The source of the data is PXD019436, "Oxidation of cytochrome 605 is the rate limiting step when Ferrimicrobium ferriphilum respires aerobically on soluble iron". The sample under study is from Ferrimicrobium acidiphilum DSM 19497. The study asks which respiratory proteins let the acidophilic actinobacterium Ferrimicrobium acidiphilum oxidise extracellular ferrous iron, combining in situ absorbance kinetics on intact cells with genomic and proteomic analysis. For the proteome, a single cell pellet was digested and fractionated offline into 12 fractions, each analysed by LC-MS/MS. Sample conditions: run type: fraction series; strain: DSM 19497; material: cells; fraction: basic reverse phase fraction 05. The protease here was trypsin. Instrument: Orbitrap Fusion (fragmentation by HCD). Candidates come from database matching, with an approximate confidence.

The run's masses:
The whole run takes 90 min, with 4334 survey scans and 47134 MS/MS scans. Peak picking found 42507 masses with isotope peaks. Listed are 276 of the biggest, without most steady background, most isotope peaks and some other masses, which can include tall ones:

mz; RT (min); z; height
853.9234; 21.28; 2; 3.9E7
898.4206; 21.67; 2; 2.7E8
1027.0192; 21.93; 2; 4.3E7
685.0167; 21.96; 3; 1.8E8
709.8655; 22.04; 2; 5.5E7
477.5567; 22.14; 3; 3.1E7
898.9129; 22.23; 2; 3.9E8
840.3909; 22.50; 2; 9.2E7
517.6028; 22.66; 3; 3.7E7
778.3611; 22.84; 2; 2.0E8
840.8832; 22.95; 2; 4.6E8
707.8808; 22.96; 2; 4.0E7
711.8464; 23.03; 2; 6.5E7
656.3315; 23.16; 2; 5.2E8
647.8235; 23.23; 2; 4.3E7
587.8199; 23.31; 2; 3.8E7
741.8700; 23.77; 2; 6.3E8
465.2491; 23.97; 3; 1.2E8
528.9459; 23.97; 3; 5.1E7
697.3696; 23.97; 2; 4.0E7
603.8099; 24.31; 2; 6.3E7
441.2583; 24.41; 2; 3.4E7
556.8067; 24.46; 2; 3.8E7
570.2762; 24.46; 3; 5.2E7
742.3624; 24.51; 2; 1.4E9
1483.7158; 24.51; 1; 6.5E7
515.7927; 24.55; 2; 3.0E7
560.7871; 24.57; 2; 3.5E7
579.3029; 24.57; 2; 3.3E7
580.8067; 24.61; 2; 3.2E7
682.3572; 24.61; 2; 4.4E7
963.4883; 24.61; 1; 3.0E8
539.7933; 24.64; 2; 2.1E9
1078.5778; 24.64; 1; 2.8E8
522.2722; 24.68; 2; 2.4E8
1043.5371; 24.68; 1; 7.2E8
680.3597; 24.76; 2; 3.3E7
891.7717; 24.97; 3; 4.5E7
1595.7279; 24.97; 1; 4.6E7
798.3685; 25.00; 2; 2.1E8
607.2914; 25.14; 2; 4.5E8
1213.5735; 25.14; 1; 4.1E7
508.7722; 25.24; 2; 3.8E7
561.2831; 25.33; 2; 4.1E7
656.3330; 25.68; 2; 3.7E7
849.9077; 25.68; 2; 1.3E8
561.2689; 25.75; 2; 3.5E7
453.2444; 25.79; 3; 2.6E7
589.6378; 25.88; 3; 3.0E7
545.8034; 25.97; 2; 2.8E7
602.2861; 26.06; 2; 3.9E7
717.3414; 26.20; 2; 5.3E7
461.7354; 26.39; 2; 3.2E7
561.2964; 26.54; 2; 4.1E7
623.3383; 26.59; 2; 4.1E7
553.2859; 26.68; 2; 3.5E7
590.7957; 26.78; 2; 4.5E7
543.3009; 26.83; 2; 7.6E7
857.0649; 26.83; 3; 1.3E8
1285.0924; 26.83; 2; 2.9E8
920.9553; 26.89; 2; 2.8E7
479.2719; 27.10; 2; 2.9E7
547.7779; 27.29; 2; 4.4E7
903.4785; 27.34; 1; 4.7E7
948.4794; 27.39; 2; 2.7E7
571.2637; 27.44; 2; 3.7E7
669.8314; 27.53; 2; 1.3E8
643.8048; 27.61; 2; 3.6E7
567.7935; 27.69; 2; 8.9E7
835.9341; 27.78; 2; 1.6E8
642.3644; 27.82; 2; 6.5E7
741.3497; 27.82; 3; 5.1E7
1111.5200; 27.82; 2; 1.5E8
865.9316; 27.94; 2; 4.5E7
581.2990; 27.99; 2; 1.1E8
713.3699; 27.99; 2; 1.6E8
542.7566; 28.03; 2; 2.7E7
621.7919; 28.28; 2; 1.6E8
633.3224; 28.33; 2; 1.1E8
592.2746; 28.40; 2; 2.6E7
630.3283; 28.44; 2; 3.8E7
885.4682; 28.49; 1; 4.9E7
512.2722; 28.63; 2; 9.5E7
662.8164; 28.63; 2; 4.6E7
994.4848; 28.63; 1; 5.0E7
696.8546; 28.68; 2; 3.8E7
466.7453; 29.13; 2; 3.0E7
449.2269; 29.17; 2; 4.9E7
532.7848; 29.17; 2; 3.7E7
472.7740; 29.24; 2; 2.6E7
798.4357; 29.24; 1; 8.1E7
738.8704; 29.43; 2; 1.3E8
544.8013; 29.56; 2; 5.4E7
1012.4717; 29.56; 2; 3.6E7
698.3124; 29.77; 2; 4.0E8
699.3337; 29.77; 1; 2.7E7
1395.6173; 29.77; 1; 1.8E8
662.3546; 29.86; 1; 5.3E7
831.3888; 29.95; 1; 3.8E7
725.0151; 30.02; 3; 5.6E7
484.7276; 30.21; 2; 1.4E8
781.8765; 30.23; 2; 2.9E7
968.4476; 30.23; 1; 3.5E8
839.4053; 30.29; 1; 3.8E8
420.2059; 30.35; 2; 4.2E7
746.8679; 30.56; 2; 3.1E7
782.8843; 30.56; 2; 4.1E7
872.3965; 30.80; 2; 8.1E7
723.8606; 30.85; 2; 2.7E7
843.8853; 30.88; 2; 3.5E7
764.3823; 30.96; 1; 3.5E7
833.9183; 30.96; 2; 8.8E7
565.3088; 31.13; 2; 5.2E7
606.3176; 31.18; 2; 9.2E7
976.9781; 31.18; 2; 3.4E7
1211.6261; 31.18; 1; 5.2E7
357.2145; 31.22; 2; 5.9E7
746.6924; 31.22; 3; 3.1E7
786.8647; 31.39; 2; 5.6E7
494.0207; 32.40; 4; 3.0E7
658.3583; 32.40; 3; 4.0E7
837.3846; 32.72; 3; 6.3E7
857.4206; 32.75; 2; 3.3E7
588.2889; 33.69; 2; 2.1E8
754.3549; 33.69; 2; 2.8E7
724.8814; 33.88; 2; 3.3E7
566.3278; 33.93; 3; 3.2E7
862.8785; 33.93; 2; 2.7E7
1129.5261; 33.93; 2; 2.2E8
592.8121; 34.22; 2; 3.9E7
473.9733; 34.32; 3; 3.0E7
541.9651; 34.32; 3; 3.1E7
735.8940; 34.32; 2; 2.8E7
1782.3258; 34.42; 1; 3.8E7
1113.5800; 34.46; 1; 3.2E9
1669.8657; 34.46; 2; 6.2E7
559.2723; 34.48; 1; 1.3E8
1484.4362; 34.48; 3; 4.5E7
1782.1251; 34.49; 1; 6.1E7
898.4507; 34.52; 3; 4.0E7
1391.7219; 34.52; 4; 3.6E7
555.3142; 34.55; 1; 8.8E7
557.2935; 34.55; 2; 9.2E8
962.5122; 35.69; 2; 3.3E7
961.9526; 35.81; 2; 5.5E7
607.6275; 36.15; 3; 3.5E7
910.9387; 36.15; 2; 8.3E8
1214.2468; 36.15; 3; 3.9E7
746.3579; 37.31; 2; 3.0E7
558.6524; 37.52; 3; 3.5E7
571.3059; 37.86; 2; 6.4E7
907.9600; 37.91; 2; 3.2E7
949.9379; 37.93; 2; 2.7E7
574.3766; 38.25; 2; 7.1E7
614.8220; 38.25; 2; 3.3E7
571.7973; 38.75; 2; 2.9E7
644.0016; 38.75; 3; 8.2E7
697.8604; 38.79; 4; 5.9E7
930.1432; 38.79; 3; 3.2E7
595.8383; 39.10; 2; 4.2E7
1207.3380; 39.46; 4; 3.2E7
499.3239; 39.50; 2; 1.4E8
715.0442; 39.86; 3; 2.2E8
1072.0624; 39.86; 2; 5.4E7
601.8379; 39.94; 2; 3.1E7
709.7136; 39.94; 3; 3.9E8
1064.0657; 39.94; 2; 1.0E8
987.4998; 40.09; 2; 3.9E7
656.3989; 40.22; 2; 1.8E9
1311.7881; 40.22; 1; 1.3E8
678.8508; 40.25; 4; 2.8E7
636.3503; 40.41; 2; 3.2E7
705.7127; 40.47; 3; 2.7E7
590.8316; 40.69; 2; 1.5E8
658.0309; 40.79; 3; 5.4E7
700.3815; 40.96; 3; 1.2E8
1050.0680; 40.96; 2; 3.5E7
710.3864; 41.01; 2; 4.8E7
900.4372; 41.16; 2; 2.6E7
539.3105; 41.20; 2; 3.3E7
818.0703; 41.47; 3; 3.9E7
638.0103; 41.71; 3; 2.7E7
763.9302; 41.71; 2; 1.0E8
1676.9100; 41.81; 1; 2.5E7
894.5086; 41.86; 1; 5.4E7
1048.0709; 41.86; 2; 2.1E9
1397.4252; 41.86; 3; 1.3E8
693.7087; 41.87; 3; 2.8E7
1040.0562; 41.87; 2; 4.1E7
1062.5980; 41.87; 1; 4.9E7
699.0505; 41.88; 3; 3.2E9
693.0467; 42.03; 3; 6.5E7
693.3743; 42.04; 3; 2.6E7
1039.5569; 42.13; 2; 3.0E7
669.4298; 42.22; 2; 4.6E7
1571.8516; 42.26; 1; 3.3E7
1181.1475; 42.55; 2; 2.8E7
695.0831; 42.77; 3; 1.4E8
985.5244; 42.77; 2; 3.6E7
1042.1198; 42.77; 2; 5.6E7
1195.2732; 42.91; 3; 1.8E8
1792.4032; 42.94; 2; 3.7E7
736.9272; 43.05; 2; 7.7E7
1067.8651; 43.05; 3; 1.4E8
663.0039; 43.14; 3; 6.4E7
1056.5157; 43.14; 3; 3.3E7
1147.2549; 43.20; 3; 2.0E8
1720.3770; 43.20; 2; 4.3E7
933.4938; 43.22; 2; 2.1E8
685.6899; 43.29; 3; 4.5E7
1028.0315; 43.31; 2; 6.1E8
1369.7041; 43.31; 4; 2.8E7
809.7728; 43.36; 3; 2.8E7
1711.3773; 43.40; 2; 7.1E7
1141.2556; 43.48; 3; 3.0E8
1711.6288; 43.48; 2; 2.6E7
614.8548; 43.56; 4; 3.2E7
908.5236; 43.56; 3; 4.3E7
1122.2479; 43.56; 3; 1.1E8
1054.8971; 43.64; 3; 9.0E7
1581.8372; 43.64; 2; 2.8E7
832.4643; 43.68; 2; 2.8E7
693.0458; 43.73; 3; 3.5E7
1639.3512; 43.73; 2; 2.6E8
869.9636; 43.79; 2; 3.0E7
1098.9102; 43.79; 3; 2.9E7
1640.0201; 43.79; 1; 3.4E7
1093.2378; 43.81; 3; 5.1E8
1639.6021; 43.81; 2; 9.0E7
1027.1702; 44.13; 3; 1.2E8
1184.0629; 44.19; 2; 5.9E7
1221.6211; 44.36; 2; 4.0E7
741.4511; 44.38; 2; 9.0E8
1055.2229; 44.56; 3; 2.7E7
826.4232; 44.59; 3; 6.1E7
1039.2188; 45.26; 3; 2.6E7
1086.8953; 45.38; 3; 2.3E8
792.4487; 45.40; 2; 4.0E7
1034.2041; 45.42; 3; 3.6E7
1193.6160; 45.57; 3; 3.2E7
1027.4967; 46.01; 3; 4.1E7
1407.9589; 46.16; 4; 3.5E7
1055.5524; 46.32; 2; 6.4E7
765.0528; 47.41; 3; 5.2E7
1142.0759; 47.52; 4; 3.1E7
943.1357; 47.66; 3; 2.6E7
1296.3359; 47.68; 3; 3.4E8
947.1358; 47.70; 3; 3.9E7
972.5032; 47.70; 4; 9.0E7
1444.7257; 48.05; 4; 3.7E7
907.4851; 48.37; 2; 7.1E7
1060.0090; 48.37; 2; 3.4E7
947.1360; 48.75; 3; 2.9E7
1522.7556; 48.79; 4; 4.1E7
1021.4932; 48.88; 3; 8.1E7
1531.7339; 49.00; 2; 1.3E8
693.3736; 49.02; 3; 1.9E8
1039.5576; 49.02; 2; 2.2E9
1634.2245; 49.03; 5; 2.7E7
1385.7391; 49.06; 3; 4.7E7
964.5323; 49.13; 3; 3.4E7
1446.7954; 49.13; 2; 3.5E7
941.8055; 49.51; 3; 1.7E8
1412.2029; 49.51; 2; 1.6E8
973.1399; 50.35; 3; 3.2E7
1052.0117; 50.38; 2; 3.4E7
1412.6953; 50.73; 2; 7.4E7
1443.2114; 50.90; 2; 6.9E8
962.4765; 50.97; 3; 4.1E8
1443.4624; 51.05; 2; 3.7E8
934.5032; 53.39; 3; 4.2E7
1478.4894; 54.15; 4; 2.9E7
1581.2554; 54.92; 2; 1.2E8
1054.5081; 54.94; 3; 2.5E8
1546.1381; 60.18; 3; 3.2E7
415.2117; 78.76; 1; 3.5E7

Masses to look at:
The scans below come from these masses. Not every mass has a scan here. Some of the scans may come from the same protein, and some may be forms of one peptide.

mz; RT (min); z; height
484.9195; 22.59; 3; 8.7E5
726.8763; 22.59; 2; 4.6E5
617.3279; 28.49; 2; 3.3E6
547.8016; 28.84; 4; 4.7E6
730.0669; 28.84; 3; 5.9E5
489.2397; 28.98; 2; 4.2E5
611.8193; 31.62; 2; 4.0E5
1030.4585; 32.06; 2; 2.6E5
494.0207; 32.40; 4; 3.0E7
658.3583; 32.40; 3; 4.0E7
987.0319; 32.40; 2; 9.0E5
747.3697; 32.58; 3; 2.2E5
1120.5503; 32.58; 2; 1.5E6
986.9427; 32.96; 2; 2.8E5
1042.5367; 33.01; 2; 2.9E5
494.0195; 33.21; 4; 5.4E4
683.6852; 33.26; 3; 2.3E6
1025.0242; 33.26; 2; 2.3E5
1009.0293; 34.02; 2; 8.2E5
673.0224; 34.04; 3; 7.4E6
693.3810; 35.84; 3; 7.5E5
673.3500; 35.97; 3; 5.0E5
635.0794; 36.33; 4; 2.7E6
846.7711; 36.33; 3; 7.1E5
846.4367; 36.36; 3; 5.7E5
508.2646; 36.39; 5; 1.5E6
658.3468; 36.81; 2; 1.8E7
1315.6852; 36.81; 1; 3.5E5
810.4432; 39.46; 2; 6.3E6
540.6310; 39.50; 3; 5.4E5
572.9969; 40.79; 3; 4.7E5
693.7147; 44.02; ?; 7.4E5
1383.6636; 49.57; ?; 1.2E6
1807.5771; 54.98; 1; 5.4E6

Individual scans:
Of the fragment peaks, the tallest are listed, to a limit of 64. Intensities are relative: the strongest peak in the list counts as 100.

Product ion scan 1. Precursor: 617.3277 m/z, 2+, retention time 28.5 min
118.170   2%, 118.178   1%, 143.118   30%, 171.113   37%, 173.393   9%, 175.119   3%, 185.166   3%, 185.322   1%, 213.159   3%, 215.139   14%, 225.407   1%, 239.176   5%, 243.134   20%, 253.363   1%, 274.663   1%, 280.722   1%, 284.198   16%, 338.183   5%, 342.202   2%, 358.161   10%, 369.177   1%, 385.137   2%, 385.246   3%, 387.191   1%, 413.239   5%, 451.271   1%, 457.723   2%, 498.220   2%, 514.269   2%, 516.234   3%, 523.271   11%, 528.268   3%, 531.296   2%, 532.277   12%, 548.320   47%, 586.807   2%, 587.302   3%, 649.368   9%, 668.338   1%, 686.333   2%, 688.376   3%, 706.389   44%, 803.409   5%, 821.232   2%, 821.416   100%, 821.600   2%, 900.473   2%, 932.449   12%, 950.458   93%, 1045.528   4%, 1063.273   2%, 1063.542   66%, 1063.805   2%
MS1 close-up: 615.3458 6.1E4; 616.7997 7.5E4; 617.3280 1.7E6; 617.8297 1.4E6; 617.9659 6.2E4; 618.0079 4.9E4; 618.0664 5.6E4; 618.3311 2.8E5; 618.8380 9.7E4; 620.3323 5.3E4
Fragment ions: 143.118 (a2), 171.113 (b2), 175.119 (y1), 185.166 (internal VL-CO), 213.159 (internal VL), 215.139 (internal LE-CO), 243.134 (internal LE), 284.198 (b3), 338.183 (y2), 342.202 (internal VLE), 358.161 (internal LED), 385.246 (a4), 413.239 (b4), 451.271 (y3), 523.271 (y9-H2O²⁺), 528.268 (b5), 531.296 (y4-NH3), 532.277 (y9²⁺), 548.320 (y4), 649.368 (y5), 686.333 (b7), 688.376 (y6-H2O), 706.389 (y6), 803.409 (y7-H2O), 821.416 (y7), 932.449 (y8-H2O), 950.458 (y8), 1045.528 (y9-H2O), 1063.542 (y9)
Rank 1: AVLEDGTPIYR
Confidence in the match: 99%
Other candidates: none

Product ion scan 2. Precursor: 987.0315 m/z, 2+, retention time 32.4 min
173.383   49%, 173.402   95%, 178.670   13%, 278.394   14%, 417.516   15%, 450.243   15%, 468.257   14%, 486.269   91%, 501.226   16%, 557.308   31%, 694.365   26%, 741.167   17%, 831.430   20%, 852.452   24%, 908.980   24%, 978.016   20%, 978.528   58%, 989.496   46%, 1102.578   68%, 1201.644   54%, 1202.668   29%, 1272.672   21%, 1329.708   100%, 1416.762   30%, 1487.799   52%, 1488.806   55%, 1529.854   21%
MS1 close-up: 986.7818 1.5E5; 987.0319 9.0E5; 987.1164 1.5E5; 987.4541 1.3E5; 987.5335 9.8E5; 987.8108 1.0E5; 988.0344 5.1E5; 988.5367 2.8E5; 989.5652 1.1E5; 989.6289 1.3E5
Fragment ions: 486.269 (y5), 557.308 (y6), 694.365 (y7), 831.430 (y8), 852.452 (y18²⁺), 908.980 (y19²⁺), 978.016 (precursor-H2O²⁺), 978.528 (precursor-NH3²⁺), 989.496 (y10), 1102.578 (y11), 1201.644 (y12), 1272.672 (y13), 1329.708 (y14), 1416.762 (b15), 1487.799 (b16), 1488.806 (b16 13C)
Rank 1: GVLSSSLGAVLSAHHAPGNAK
Confidence in the match: 99%
Other candidates: none

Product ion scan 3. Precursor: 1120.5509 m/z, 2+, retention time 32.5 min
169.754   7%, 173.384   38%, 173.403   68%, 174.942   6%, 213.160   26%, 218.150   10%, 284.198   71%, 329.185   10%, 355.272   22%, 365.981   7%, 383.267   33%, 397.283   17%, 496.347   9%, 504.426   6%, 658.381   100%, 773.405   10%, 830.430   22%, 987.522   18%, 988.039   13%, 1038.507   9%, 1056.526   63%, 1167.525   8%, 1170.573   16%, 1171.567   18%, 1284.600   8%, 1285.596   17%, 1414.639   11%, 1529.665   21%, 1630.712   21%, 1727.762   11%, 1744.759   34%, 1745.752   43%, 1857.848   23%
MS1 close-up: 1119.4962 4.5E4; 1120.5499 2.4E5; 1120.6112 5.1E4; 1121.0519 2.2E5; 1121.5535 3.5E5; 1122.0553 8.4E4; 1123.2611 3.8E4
Fragment ions: 213.160 (b2), 218.150 (y2), 284.198 (b3), 329.185 (y3-H2O), 355.272 (a4), 383.267 (b4), 397.283 (internal LAVI), 496.347 (b5), 658.381 (y6), 773.405 (y7), 830.430 (y8), 1038.507 (y10-H2O), 1056.526 (y10), 1170.573 (y11), 1171.567 (y11 13C), 1285.596 (y12), 1414.639 (y13), 1529.665 (y14), 1630.712 (y15), 1744.759 (y16), 1745.752 (y16 13C), 1857.848 (y17)
Rank 1: VLAVINTDEDNPQ(+0.98)GDPTLEAK
Confidence in the match: 98%
Other candidates: none

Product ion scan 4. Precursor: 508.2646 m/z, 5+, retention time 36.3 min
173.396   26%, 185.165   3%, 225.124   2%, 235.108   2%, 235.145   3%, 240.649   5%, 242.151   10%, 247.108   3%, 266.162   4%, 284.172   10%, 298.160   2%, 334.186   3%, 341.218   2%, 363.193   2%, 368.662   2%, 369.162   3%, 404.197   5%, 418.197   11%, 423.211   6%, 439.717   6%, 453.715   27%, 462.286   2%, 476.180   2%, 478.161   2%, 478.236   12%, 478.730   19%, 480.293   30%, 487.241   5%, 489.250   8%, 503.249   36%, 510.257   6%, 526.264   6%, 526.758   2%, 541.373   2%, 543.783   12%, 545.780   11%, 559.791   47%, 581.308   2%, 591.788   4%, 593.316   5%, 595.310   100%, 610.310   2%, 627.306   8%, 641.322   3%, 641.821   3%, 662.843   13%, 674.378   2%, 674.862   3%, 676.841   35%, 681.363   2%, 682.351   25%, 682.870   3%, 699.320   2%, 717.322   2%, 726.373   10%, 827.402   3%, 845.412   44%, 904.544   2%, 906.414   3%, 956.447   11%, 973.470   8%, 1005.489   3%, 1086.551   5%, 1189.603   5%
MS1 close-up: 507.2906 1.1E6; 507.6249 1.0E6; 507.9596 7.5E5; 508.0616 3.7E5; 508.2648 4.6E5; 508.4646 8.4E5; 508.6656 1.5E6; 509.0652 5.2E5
Fragment ions: 235.108 (internal AY), 240.649 (y4²⁺), 242.151 (internal LQ), 266.162 (y2-H2O), 284.172 (y2), 298.160 (y5²⁺), 334.186 (internal PVH), 341.218 (internal VLQ), 418.197 (b8²⁺), 423.211 (y7²⁺), 453.715 (b9²⁺), 478.236 (y8-H2O²⁺), 478.730 (y8-NH3²⁺), 480.293 (y4), 487.241 (y8²⁺), 503.249 (b10²⁺), 543.783 (y9²⁺), 559.791 (b11²⁺), 593.316 (y10²⁺), 676.841 (b13²⁺), 682.351 (y6), 726.373 (b14²⁺), 827.402 (y7-H2O), 845.412 (y7), 906.414 (b9), 956.447 (y8-NH3), 973.470 (y8), 1005.489 (b10), 1086.551 (y9), 1189.603 (b12)
Rank 1: VAFHEGGHAVLAYVLQYSDPVHK
Confidence in the match: 99%
Other candidates: none

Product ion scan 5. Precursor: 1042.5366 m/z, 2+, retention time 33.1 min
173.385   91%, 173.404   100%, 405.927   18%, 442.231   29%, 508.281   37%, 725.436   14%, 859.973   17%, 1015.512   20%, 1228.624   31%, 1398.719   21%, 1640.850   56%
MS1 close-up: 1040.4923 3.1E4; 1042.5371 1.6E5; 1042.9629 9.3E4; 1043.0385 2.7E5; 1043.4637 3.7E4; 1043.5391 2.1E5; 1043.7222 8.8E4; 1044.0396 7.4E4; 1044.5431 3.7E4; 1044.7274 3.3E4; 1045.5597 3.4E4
Fragment ions: 508.281 (y4), 1015.512 (y9), 1228.624 (y11), 1398.719 (y13), 1640.850 (y16)
Rank 1: GSSIVGGQAVNVYTATAPYTK
Confidence in the match: 90%
Other candidates: none

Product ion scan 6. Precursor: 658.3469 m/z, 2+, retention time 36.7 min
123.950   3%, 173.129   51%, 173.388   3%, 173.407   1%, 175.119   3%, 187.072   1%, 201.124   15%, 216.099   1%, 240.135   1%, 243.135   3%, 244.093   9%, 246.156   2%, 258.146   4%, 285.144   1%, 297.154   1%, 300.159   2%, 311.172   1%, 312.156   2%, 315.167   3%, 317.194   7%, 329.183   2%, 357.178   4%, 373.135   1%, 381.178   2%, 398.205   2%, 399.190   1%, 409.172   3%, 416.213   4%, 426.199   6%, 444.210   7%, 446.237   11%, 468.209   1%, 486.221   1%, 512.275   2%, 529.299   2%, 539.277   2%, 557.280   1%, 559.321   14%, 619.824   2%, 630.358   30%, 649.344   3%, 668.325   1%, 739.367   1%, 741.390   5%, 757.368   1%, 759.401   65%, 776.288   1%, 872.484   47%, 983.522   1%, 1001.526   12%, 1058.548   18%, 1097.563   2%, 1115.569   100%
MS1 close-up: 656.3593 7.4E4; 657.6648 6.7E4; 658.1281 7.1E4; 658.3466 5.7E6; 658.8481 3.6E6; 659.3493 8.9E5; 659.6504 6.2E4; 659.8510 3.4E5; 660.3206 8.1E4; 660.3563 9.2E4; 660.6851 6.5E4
Fragment ions: 173.129 (a2), 175.119 (y1), 187.072 (internal GE), 201.124 (b2), 240.135 (b3-H2O), 243.135 (internal EI), 244.093 (internal GGE), 246.156 (y2), 258.146 (b3), 297.154 (b4-H2O), 315.167 (b4), 317.194 (y3), 357.178 (internal LGGE), 416.213 (a5), 426.199 (b5-H2O), 444.210 (b5), 446.237 (y4), 559.321 (y5), 630.358 (y6), 649.344 (precursor-H2O²⁺), 668.325 (b7-H2O), 739.367 (b8-H2O), 741.390 (y7-H2O), 757.368 (b8), 759.401 (y7), 872.484 (y8), 983.522 (y9-H2O), 1001.526 (y9), 1058.548 (y10), 1097.563 (y11-H2O), 1115.569 (y11)
Rank 1: SLGGEIEALEAAR
Confidence in the match: 99%
Other candidates: none

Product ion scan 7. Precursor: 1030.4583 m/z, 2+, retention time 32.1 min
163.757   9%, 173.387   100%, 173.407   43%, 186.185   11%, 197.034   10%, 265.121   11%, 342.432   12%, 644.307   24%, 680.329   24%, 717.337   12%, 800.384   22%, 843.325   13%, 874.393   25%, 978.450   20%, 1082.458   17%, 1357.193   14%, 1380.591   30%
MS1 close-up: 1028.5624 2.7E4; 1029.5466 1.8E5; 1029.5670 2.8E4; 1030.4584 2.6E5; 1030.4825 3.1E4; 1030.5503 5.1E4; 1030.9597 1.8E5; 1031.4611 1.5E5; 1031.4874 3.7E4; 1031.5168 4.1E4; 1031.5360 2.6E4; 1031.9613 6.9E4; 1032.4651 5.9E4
Fragment ions: 680.329 (y7), 717.337 (b8), 978.450 (y10), 1082.458 (b11), 1380.591 (b14)
Rank 1: GSTISGDVYSDPSNPAATYAS
Confidence in the match: 60%
Other candidates: none

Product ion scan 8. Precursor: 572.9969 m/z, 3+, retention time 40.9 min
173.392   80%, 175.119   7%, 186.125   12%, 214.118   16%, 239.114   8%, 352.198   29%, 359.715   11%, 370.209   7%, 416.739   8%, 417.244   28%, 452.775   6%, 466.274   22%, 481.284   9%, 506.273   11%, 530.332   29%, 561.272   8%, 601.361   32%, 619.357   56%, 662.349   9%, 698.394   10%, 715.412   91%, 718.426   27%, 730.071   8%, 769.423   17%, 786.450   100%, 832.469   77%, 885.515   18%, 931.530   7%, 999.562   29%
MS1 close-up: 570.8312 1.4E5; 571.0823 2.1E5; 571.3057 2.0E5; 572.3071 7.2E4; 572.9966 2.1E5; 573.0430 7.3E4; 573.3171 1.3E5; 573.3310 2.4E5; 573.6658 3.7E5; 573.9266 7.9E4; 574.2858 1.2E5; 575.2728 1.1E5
Fragment ions: 175.119 (y1), 186.125 (internal VN-CO), 214.118 (internal VN), 239.114 (b2), 352.198 (b3), 359.715 (b7²⁺), 370.209 (internal ANAL), 416.739 (b8²⁺), 417.244 (y3), 466.274 (b9²⁺), 506.273 (b5), 530.332 (y4), 601.361 (y5), 619.357 (b6), 715.412 (y6), 718.426 (b7), 769.423 (y7-NH3), 786.450 (y7), 832.469 (b8), 885.515 (y8), 931.530 (b9), 999.562 (y9)
Rank 1: THLPGLVNVANALLER
Confidence in the match: 99%
Other candidates: none

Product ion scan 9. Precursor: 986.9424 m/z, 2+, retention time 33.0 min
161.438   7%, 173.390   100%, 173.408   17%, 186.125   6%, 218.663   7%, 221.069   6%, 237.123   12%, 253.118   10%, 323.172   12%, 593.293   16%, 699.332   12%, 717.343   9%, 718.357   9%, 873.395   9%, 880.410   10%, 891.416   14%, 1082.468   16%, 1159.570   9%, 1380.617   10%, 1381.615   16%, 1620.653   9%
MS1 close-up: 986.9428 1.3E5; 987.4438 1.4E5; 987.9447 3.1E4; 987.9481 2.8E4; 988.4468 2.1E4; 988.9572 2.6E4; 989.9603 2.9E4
Fragment ions: 253.118 (y2), 593.293 (y6), 699.332 (b8-H2O), 717.343 (b8), 880.410 (b9), 891.416 (y9), 1082.468 (b11)
Rank 1: GSTISGDVYSDPSNPAATYA
Confidence in the match: 90%
Other candidates: none

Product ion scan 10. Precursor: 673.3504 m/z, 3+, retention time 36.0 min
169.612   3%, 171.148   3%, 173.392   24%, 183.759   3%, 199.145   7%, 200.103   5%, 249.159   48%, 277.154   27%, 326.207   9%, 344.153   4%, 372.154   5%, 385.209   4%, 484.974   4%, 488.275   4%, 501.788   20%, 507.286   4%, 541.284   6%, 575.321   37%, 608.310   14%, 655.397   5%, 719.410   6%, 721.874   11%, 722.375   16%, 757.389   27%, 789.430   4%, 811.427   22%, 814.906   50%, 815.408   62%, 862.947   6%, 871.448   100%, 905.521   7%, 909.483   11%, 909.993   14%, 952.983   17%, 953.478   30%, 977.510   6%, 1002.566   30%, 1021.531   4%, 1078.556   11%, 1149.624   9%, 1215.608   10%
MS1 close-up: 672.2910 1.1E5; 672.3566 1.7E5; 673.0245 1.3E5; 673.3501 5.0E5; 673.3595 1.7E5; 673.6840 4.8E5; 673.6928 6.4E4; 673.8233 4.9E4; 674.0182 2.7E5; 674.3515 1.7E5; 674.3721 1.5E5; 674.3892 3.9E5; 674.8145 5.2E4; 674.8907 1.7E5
Fragment ions: 249.159 (a2), 277.154 (b2), 608.310 (y12²⁺), 721.874 (y15²⁺), 722.375 (y15²⁺ 13C), 757.389 (y16²⁺), 814.906 (b17²⁺), 815.408 (b17²⁺ 13C), 862.947 (y18-NH3²⁺), 871.448 (y18²⁺), 952.983 (y19²⁺), 953.478 (y19²⁺ 13C), 1021.531 (y10), 1078.556 (y11), 1215.608 (y12)
Rank 1: LYIN(+0.98)AGGIHGSGLSVTSGWK
Confidence in the match: 90%
Other candidates: none

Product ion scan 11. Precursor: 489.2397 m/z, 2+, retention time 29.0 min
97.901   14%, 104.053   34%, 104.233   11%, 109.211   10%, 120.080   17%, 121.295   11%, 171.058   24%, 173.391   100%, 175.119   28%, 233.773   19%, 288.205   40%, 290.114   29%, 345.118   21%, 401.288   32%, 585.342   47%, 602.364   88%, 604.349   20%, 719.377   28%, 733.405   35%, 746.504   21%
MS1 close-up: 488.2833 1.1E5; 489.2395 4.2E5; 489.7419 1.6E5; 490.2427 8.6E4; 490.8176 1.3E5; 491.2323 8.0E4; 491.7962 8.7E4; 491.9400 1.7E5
Fragment ions: 104.053 (imm M), 175.119 (y1), 288.205 (y2), 401.288 (y3), 585.342 (y5-NH3), 602.364 (y5), 733.405 (y6)
Rank 1: EDMNSLLR
Confidence in the match: 99%
Other candidates: none

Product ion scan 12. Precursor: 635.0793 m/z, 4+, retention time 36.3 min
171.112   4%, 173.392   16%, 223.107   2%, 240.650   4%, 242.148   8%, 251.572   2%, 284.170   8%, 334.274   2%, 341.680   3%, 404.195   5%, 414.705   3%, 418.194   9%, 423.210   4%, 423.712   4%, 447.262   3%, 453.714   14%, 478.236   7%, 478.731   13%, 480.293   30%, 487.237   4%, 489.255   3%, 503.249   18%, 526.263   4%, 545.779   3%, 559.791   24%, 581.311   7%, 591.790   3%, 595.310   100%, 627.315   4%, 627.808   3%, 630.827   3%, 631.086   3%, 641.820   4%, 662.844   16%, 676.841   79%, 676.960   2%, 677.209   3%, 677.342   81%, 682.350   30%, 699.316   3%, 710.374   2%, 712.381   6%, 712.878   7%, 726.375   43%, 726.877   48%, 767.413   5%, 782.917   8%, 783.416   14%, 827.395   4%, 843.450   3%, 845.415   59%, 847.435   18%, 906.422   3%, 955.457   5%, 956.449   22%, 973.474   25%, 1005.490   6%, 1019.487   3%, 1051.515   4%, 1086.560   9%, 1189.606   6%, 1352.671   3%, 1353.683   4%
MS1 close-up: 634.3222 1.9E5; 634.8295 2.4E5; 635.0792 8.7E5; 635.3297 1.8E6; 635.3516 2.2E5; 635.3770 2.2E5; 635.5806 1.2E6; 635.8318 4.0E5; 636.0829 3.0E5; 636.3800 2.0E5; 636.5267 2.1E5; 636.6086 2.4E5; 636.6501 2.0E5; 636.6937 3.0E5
Same neutral mass as scan 4, in a different charge state and at about the same time. The peaks in common include that scan's y4, y4²⁺, y6, y7, y7²⁺, y8, y8²⁺ and y9.
Fragment ions: 171.112 (b2), 240.650 (y4²⁺), 242.148 (internal LQ), 284.170 (y2), 341.680 (y6²⁺), 418.194 (b8²⁺), 423.210 (y7²⁺), 423.712 (y7²⁺ 13C), 447.262 (internal VLAY), 453.714 (b9²⁺), 478.236 (y8-H2O²⁺), 478.731 (y8-NH3²⁺), 480.293 (y4), 487.237 (y8²⁺), 503.249 (b10²⁺), 559.791 (b11²⁺), 630.827 (precursor-NH3⁴⁺), 676.841 (b13²⁺), 677.342 (b13²⁺ 13C), 682.350 (y6), 710.374 (y12²⁺), 726.375 (b14²⁺), 726.877 (b14²⁺ 13C), 782.917 (b15²⁺), 783.416 (b15²⁺ 13C), 827.395 (y7-H2O), 843.450 (y15-NH3²⁺), 845.415 (y7), 906.422 (b9), 955.457 (y8-H2O), 956.449 (y8-NH3), 973.474 (y8), 1005.490 (b10), 1086.560 (y9), 1189.606 (b12), 1352.671 (b13), 1353.683 (b13 13C)
Rank 1: VAFHEGGHAVLAYVLQYSDPVHK
Confidence in the match: 99%
Other candidates: none

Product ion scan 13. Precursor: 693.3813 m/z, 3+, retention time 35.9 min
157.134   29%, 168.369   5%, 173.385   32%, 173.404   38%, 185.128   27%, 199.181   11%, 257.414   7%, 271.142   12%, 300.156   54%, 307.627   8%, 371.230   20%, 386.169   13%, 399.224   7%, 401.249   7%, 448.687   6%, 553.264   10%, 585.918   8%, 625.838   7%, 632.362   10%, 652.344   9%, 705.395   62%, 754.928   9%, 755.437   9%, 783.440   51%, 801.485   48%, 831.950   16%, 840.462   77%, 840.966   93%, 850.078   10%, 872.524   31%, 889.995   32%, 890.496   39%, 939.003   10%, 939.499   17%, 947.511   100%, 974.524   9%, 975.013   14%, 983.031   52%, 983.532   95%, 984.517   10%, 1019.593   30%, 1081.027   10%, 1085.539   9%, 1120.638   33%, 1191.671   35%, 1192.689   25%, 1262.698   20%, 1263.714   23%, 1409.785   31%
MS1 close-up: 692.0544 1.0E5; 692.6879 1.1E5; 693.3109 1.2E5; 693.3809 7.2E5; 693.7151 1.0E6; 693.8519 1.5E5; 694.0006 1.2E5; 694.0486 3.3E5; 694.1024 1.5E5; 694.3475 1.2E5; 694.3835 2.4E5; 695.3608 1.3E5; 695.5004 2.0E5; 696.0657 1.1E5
Fragment ions: 157.134 (a2), 185.128 (b2), 271.142 (internal VNG), 300.156 (b3), 371.230 (a4), 386.169 (internal DVNG), 399.224 (b4), 401.249 (y8²⁺), 553.264 (b6-NH3), 705.395 (y14²⁺), 754.928 (y15²⁺), 755.437 (y15²⁺ 13C), 783.440 (y16²⁺), 801.485 (y8), 831.950 (y17-NH3²⁺), 840.462 (y17²⁺), 840.966 (y17²⁺ 13C), 872.524 (y9), 889.995 (y18²⁺), 890.496 (y18²⁺ 13C), 939.003 (y19-NH3²⁺), 939.499 (y19-NH3²⁺ 13C), 947.511 (y19²⁺), 974.524 (y20-NH3²⁺), 983.031 (y20²⁺), 983.532 (y20²⁺ 13C), 1019.593 (y10), 1120.638 (y11), 1191.671 (y12), 1409.785 (y14)
Rank 1: IADVNGVFAATFAPVKGSSVK
Confidence in the match: 99%
Other candidates: none

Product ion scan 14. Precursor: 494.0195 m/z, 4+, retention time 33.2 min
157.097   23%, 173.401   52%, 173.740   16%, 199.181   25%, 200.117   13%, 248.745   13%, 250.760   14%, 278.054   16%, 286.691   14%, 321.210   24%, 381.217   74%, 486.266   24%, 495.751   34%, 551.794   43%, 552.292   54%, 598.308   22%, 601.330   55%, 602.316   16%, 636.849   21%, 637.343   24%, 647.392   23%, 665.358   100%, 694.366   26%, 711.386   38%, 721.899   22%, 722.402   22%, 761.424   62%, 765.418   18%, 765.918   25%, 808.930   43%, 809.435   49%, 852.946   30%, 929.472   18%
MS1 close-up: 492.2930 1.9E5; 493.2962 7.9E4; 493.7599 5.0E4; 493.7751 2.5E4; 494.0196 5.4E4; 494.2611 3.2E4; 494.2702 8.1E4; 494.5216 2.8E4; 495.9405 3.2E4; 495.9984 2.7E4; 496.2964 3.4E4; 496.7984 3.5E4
Fragment ions: 157.097 (b2), 486.266 (y5), 551.794 (y11²⁺), 552.292 (y11²⁺ 13C), 601.330 (y12²⁺), 636.849 (y13²⁺), 665.358 (y14²⁺), 694.366 (y7), 721.899 (y15²⁺), 722.402 (y15²⁺ 13C), 765.418 (y16²⁺), 765.918 (y16²⁺ 13C), 808.930 (y17²⁺), 809.435 (y17²⁺ 13C)
Rank 1: GVLSSSLGAVLSAHHAPGNAK
Confidence in the match: 99%
Other candidates: none

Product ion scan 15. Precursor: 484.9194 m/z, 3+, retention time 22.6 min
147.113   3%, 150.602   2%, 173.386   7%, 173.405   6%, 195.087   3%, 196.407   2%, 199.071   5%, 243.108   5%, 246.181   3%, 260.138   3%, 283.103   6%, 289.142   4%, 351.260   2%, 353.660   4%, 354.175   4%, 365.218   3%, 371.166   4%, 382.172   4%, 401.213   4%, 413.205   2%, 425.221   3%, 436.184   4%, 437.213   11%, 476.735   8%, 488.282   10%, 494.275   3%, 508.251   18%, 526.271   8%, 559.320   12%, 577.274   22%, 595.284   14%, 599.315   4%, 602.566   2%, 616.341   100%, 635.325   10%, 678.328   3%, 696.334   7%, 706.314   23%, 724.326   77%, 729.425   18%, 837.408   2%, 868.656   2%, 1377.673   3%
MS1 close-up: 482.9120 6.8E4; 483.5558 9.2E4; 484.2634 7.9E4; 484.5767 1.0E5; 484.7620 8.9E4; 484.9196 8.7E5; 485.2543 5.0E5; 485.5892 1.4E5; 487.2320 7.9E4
Fragment ions: 147.113 (y1), 195.087 (b2), 243.108 (internal NQ), 246.181 (y2), 289.142 (b6-H2O²⁺), 353.660 (b7-H2O²⁺), 365.218 (y7²⁺), 371.166 (internal GANQ), 437.213 (b4), 488.282 (y4), 508.251 (b5), 559.320 (y5), 577.274 (b6-H2O), 595.284 (b6), 599.315 (y6-NH3), 616.341 (y6), 696.334 (a7), 706.314 (b7-H2O), 724.326 (b7), 729.425 (y7), 837.408 (b8)
Rank 1: HGLEASEIGANQVK
Confidence in the match: 99%
Other candidates: none

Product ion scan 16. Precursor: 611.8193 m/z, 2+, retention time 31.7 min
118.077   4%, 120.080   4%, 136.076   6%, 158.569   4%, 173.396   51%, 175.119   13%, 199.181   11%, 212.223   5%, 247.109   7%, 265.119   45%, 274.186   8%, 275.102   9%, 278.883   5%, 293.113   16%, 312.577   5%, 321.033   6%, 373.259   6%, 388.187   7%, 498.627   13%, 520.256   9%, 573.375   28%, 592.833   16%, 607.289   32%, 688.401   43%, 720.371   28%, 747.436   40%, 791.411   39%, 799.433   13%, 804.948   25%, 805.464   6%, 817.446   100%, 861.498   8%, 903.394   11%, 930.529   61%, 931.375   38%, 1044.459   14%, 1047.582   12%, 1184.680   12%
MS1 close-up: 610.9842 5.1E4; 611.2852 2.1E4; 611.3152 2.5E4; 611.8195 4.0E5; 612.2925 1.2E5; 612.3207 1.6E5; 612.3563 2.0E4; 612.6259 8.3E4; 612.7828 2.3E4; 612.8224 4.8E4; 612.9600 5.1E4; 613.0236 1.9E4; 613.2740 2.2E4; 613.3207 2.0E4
Fragment ions: 136.076 (imm Y), 175.119 (y1), 265.119 (a2), 274.186 (y2), 275.102 (b2-H2O), 293.113 (b2), 373.259 (y3), 388.187 (b3-H2O), 573.375 (y5), 688.401 (y6), 799.433 (y7-H2O), 817.446 (y7), 930.529 (y8)
Rank 1: EYIEDSLVVR
Confidence in the match: 99%
Other candidates: none

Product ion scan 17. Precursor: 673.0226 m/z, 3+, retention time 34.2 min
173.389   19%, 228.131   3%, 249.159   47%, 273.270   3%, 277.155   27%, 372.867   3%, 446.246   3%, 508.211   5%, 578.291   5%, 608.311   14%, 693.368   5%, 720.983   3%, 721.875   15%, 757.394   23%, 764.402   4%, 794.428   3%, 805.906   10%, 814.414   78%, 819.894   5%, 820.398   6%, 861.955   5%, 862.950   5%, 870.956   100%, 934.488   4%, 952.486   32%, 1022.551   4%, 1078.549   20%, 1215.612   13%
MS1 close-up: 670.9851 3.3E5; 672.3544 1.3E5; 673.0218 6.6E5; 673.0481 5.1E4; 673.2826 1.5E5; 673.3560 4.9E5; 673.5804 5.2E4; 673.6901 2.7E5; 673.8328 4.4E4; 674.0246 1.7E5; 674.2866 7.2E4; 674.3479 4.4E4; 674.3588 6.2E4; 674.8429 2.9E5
Relative to scan 10, this peptide measures about 0.98 Da lighter. Recurring here: scan 10's b2, y11, y12, y12²⁺, y15²⁺ and y16²⁺. Moved by the same mass, divided by the ion's charge: that scan's b17²⁺ to 814.414, y18²⁺ to 870.956, y19²⁺ to 952.486.
Fragment ions: 249.159 (a2), 277.155 (b2), 578.291 (y5), 608.311 (y12²⁺), 693.368 (y14²⁺), 721.875 (y15²⁺), 757.394 (y16²⁺), 764.402 (y7), 805.906 (b17-NH3²⁺), 814.414 (b17²⁺), 861.955 (y18-H2O²⁺), 870.956 (y18²⁺), 934.488 (y9), 952.486 (y19²⁺), 1078.549 (y11), 1215.612 (y12)
Rank 1: LYINAGGIHGSGLSVTSGWK
Confidence in the match: 99%
Other candidates: none

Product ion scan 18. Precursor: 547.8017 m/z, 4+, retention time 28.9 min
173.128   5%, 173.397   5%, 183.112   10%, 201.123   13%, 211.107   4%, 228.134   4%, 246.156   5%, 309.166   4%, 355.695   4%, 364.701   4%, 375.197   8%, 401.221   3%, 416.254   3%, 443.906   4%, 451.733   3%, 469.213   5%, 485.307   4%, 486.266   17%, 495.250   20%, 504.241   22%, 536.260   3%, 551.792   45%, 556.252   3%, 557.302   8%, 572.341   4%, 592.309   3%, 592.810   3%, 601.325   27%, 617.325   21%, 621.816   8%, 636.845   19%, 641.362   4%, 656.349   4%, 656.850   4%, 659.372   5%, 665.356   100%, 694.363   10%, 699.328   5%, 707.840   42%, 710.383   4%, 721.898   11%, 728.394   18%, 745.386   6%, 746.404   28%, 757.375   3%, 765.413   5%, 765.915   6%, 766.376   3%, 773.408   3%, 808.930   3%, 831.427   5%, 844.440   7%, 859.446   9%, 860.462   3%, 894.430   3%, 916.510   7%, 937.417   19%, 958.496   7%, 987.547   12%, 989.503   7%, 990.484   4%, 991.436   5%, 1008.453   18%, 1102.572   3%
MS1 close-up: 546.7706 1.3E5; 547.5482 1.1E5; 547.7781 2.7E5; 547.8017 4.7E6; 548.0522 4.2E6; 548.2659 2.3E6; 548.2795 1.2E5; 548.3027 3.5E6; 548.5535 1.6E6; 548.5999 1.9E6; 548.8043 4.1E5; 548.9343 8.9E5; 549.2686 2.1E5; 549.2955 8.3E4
Relative to scan 14, the neutral mass is about 215.13 Da heavier. Shared peaks include that scan's y7, y11²⁺, y12²⁺, y13²⁺, y14²⁺, y15²⁺, y16²⁺ and y17²⁺.
Fragment ions: 201.123 (y2-NH3), 228.134 (internal GAV), 364.701 (b8-H2O²⁺), 401.221 (y12³⁺), 443.906 (y14³⁺), 451.733 (y9²⁺), 485.307 (b5), 486.266 (y5), 495.250 (y10²⁺), 551.792 (y11²⁺), 557.302 (y6), 572.341 (b6), 592.810 (y12-NH3²⁺), 601.325 (y12²⁺), 636.845 (y13²⁺), 641.362 (b7-H2O), 656.349 (y14-H2O²⁺), 656.850 (y14-H2O²⁺ 13C), 659.372 (b7), 665.356 (y14²⁺), 694.363 (y7), 721.898 (y15²⁺), 728.394 (b8-H2O), 746.404 (b8), 765.413 (y16²⁺), 765.915 (y16²⁺ 13C), 808.930 (y17²⁺), 831.427 (y8), 916.510 (b10), 987.547 (b11), 1102.572 (y11)
Rank 1: SKGVLSSSLGAVLSAHHAPGNAK
Confidence in the match: 99%
Other candidates: none

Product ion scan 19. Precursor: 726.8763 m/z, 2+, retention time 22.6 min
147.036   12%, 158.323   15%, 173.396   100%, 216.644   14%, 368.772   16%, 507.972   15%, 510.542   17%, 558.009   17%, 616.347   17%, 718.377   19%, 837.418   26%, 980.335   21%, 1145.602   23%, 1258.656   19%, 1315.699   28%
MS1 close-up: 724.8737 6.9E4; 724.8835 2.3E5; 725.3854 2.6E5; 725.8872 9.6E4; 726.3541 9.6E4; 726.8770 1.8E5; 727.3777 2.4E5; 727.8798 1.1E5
Fragment ions: 616.347 (y6), 837.418 (b8), 1315.699 (y13)
Rank 1: HGLEASEIGANQVK
Confidence in the match: 90%
Other candidates: none

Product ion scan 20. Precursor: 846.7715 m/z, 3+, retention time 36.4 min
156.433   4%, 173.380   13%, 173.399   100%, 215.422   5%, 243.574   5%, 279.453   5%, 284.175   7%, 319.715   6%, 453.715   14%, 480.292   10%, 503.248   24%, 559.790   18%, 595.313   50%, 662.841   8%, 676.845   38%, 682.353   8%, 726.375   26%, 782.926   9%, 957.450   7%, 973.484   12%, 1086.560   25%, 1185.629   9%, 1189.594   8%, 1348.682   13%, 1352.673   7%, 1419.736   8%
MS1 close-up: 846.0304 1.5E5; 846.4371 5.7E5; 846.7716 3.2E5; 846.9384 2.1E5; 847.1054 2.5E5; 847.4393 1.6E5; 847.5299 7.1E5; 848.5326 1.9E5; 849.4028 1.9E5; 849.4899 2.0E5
Fragment ions: 284.175 (y2), 453.715 (b9²⁺), 480.292 (y4), 503.248 (b10²⁺), 559.790 (b11²⁺), 595.313 (y5), 676.845 (b13²⁺), 682.353 (y6), 726.375 (b14²⁺), 782.926 (b15²⁺), 973.484 (y8), 1086.560 (y9), 1185.629 (y10), 1189.594 (b12), 1348.682 (y11), 1352.673 (b13), 1419.736 (y12)
Rank 1: VAFHEGGHAVLAYVLQYSDPVHK isolated at M+1
Confidence in the match: 99%
Other candidates: none

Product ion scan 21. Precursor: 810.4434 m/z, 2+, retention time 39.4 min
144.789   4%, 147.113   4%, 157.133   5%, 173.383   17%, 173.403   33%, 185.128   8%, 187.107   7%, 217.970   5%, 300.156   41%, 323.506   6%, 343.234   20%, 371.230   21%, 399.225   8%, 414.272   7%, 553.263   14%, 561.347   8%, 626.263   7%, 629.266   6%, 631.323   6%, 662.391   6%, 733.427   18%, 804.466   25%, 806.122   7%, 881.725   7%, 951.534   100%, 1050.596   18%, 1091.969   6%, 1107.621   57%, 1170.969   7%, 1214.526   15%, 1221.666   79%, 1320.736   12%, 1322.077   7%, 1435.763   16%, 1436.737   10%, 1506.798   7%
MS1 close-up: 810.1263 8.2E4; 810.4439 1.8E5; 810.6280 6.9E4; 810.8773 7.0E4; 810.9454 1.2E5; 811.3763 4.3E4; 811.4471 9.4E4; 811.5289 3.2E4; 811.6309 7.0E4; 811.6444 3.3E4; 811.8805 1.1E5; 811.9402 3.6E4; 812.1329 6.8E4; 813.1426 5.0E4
Relative to scan 13, this peptide measures about 458.25 Da lighter. Shared peaks include that scan's b2, b3 and b4. Moved by the same mass: that scan's y8 to 343.234 (y3 here), y9 to 414.272 (y4 here), y11 to 662.391 (y6 here), y12 to 733.427 (y7 here), y14 to 951.534 (y9 here).
Fragment ions: 147.113 (y1), 157.133 (a2), 185.128 (b2), 300.156 (b3), 343.234 (y3), 371.230 (a4), 399.225 (b4), 414.272 (y4), 553.263 (b6-NH3), 662.391 (y6), 733.427 (y7), 804.466 (y8), 951.534 (y9), 1050.596 (y10), 1107.621 (y11), 1221.666 (y12), 1320.736 (y13), 1435.763 (y14), 1506.798 (y15)
Rank 1: IADVNGVFAATFAPVK
Confidence in the match: 99%
Other candidates: none

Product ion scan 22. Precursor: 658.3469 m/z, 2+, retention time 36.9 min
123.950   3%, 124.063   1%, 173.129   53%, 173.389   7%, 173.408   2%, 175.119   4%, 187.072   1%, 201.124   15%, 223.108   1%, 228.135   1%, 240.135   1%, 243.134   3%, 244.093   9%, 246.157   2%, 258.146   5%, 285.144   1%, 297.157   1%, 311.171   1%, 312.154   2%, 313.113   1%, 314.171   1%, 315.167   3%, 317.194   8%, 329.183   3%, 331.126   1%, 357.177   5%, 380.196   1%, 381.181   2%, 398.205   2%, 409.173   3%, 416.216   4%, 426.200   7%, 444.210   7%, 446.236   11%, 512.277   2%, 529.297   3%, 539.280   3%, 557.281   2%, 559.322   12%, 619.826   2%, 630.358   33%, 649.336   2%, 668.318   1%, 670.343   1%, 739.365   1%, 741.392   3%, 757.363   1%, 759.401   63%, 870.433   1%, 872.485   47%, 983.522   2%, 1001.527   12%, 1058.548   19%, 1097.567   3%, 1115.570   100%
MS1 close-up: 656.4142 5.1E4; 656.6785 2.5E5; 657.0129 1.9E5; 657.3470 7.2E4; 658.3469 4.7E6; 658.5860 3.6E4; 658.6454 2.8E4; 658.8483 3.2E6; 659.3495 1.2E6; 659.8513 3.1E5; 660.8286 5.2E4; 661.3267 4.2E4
Same precursor as scan 6 and at about the same time. Shared peaks include scan 6's y4, y5, y6, y7, y8, y9, y10 and y11.
Fragment ions: 173.129 (a2), 175.119 (y1), 187.072 (internal GE), 201.124 (b2), 228.135 (internal LGG), 240.135 (b3-H2O), 243.134 (internal EI), 244.093 (internal GGE), 246.157 (y2), 258.146 (b3), 297.157 (b4-H2O), 314.171 (internal IEA), 315.167 (b4), 317.194 (y3), 357.177 (internal LGGE), 416.216 (a5), 426.200 (b5-H2O), 444.210 (b5), 446.236 (y4), 539.280 (b6-H2O), 559.322 (y5), 630.358 (y6), 649.336 (precursor-H2O²⁺), 739.365 (b8-H2O), 741.392 (y7-H2O), 759.401 (y7), 872.485 (y8), 983.522 (y9-H2O), 1001.527 (y9), 1058.548 (y10), 1097.567 (y11-H2O), 1115.570 (y11)
Rank 1: SLGGEIEALEAAR
Confidence in the match: 99%
Other candidates: none

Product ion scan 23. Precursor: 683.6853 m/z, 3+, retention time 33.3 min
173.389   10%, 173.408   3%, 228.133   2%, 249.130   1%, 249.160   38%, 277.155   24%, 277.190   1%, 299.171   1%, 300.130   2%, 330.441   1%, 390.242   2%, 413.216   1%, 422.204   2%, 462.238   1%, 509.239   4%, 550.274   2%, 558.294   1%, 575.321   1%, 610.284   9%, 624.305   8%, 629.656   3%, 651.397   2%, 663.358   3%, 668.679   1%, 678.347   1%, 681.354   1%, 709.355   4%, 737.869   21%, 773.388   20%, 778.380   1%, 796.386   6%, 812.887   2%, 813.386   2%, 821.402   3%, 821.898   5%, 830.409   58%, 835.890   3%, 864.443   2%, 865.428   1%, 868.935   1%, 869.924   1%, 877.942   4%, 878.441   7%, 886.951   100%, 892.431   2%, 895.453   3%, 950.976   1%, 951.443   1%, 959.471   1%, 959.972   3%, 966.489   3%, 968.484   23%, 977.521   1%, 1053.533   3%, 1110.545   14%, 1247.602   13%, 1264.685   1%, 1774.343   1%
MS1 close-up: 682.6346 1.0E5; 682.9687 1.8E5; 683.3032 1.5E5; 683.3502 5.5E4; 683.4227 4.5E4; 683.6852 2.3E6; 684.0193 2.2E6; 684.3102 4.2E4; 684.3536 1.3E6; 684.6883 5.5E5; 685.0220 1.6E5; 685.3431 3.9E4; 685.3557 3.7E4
Against scan 17, the neutral mass is about 31.99 Da heavier. The peaks in common include scan 17's b2. Moved by the same mass: scan 17's y5 to 610.284, y7 to 796.386, y9 to 966.489, y11 to 1110.545, y12 to 1247.602.
Fragment ions: 228.133 (internal IN), 249.160 (a2), 277.155 (b2), 299.171 (internal INA), 300.130 (internal NAGG), 390.242 (b3), 422.204 (y3), 462.238 (internal YINA), 509.239 (y4), 558.294 (b5-NH3), 575.321 (b5), 610.284 (y5), 624.305 (y12²⁺), 709.355 (y6), 737.869 (y15²⁺), 773.388 (y16²⁺), 778.380 (y7-H2O), 796.386 (y7), 821.402 (y17-H2O²⁺), 821.898 (y17-NH3²⁺), 830.409 (y17²⁺), 877.942 (y18-H2O²⁺), 878.441 (y18-NH3²⁺), 886.951 (y18²⁺), 959.471 (y19-H2O²⁺), 959.972 (y19-NH3²⁺), 966.489 (y9), 968.484 (y19²⁺), 1110.545 (y11), 1247.602 (y12)
Rank 1: LYINAGGIHGSGLSVTSGW(+31.99)K
Confidence in the match: 90%
Other candidates: none

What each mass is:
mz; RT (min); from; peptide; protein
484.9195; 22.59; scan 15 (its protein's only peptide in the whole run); HGLEASEIGANQVK; ruvC (rests on one peptide)
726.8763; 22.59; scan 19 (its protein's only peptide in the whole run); HGLEASEIGANQVK; ruvC (rests on one peptide)
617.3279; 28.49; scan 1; AVLEDGTPIYR; ychF
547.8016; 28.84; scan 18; SKGVLSSSLGAVLSAHHAPGNAK; Lipoprotein (A0A0D8FT10)
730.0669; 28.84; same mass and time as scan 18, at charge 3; SKGVLSSSLGAVLSAHHAPGNAK; Lipoprotein (A0A0D8FT10)
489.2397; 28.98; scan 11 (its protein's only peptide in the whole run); EDMNSLLR; hflC (rests on one peptide)
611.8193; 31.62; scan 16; EYIEDSLVVR; ftsH1
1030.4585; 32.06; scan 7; GSTISGDVYSDPSNPAATYAS (uncertain); Lipoprotein (A0A0D8FT10), if the peptide is right
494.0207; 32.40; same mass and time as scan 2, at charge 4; GVLSSSLGAVLSAHHAPGNAK; Lipoprotein (A0A0D8FT10)
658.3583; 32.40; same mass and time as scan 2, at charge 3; GVLSSSLGAVLSAHHAPGNAK; Lipoprotein (A0A0D8FT10)
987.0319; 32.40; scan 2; GVLSSSLGAVLSAHHAPGNAK; Lipoprotein (A0A0D8FT10)
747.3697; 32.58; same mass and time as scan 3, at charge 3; VLAVINTDEDNPQ(+0.98)GDPTLEAK; ychF
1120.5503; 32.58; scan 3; VLAVINTDEDNPQ(+0.98)GDPTLEAK; ychF
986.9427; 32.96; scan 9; GSTISGDVYSDPSNPAATYA; Lipoprotein (A0A0D8FT10)
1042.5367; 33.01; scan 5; GSSIVGGQAVNVYTATAPYTK; Lipoprotein (A0A0D8FT10)
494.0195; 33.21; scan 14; GVLSSSLGAVLSAHHAPGNAK; Lipoprotein (A0A0D8FT10)
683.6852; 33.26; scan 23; LYINAGGIHGSGLSVTSGW(+31.99)K; Lipoprotein (A0A0D8FT10)
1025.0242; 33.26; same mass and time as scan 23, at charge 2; LYINAGGIHGSGLSVTSGW(+31.99)K; Lipoprotein (A0A0D8FT10)
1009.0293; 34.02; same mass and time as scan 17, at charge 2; LYINAGGIHGSGLSVTSGWK; Lipoprotein (A0A0D8FT10)
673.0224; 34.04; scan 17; LYINAGGIHGSGLSVTSGWK; Lipoprotein (A0A0D8FT10)
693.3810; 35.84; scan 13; IADVNGVFAATFAPVKGSSVK; Lipoprotein (A0A0D8FT10)
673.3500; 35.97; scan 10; LYIN(+0.98)AGGIHGSGLSVTSGWK; Lipoprotein (A0A0D8FT10)
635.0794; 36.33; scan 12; VAFHEGGHAVLAYVLQYSDPVHK; ftsH1
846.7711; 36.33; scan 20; VAFHEGGHAVLAYVLQYSDPVHK isolated at M+1; ftsH1
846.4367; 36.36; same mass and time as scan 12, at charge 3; VAFHEGGHAVLAYVLQYSDPVHK; ftsH1
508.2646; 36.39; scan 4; VAFHEGGHAVLAYVLQYSDPVHK; ftsH1
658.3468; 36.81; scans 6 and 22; SLGGEIEALEAAR; ychF
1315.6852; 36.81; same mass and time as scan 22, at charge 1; SLGGEIEALEAAR; ychF
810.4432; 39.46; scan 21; IADVNGVFAATFAPVK; Lipoprotein (A0A0D8FT10)
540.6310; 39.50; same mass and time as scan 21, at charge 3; IADVNGVFAATFAPVK; Lipoprotein (A0A0D8FT10)
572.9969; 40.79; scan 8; THLPGLVNVANALLER; ftsH1
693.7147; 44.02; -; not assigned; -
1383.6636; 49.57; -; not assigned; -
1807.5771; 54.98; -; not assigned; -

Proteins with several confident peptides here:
- Scans 1, 3, 6 and 22: 3 peptides of Ribosome-binding ATPase YchF (ychF, A0A0D8FXZ4). These scans cover residues 152-175 and 197-217 of its 358 residues.
- Scans 2, 5, 9, 10, 13, 14, 17, 18, 21 and 23: 7 peptides of Lipoprotein (FEAC_17750, A0A0D8FT10). These scans cover residues 81-100, 125-144, 189-209, 217-239 and 251-271 of its 307 residues. Scan 7 may belong here too.
- Scans 4, 8, 12, 16 and 20: 3 peptides of ATP-dependent zinc metalloprotease FtsH (ftsH1, A0A0D8FZ00). These scans cover residues 455-477, 504-513 and 607-622 of its 679 residues.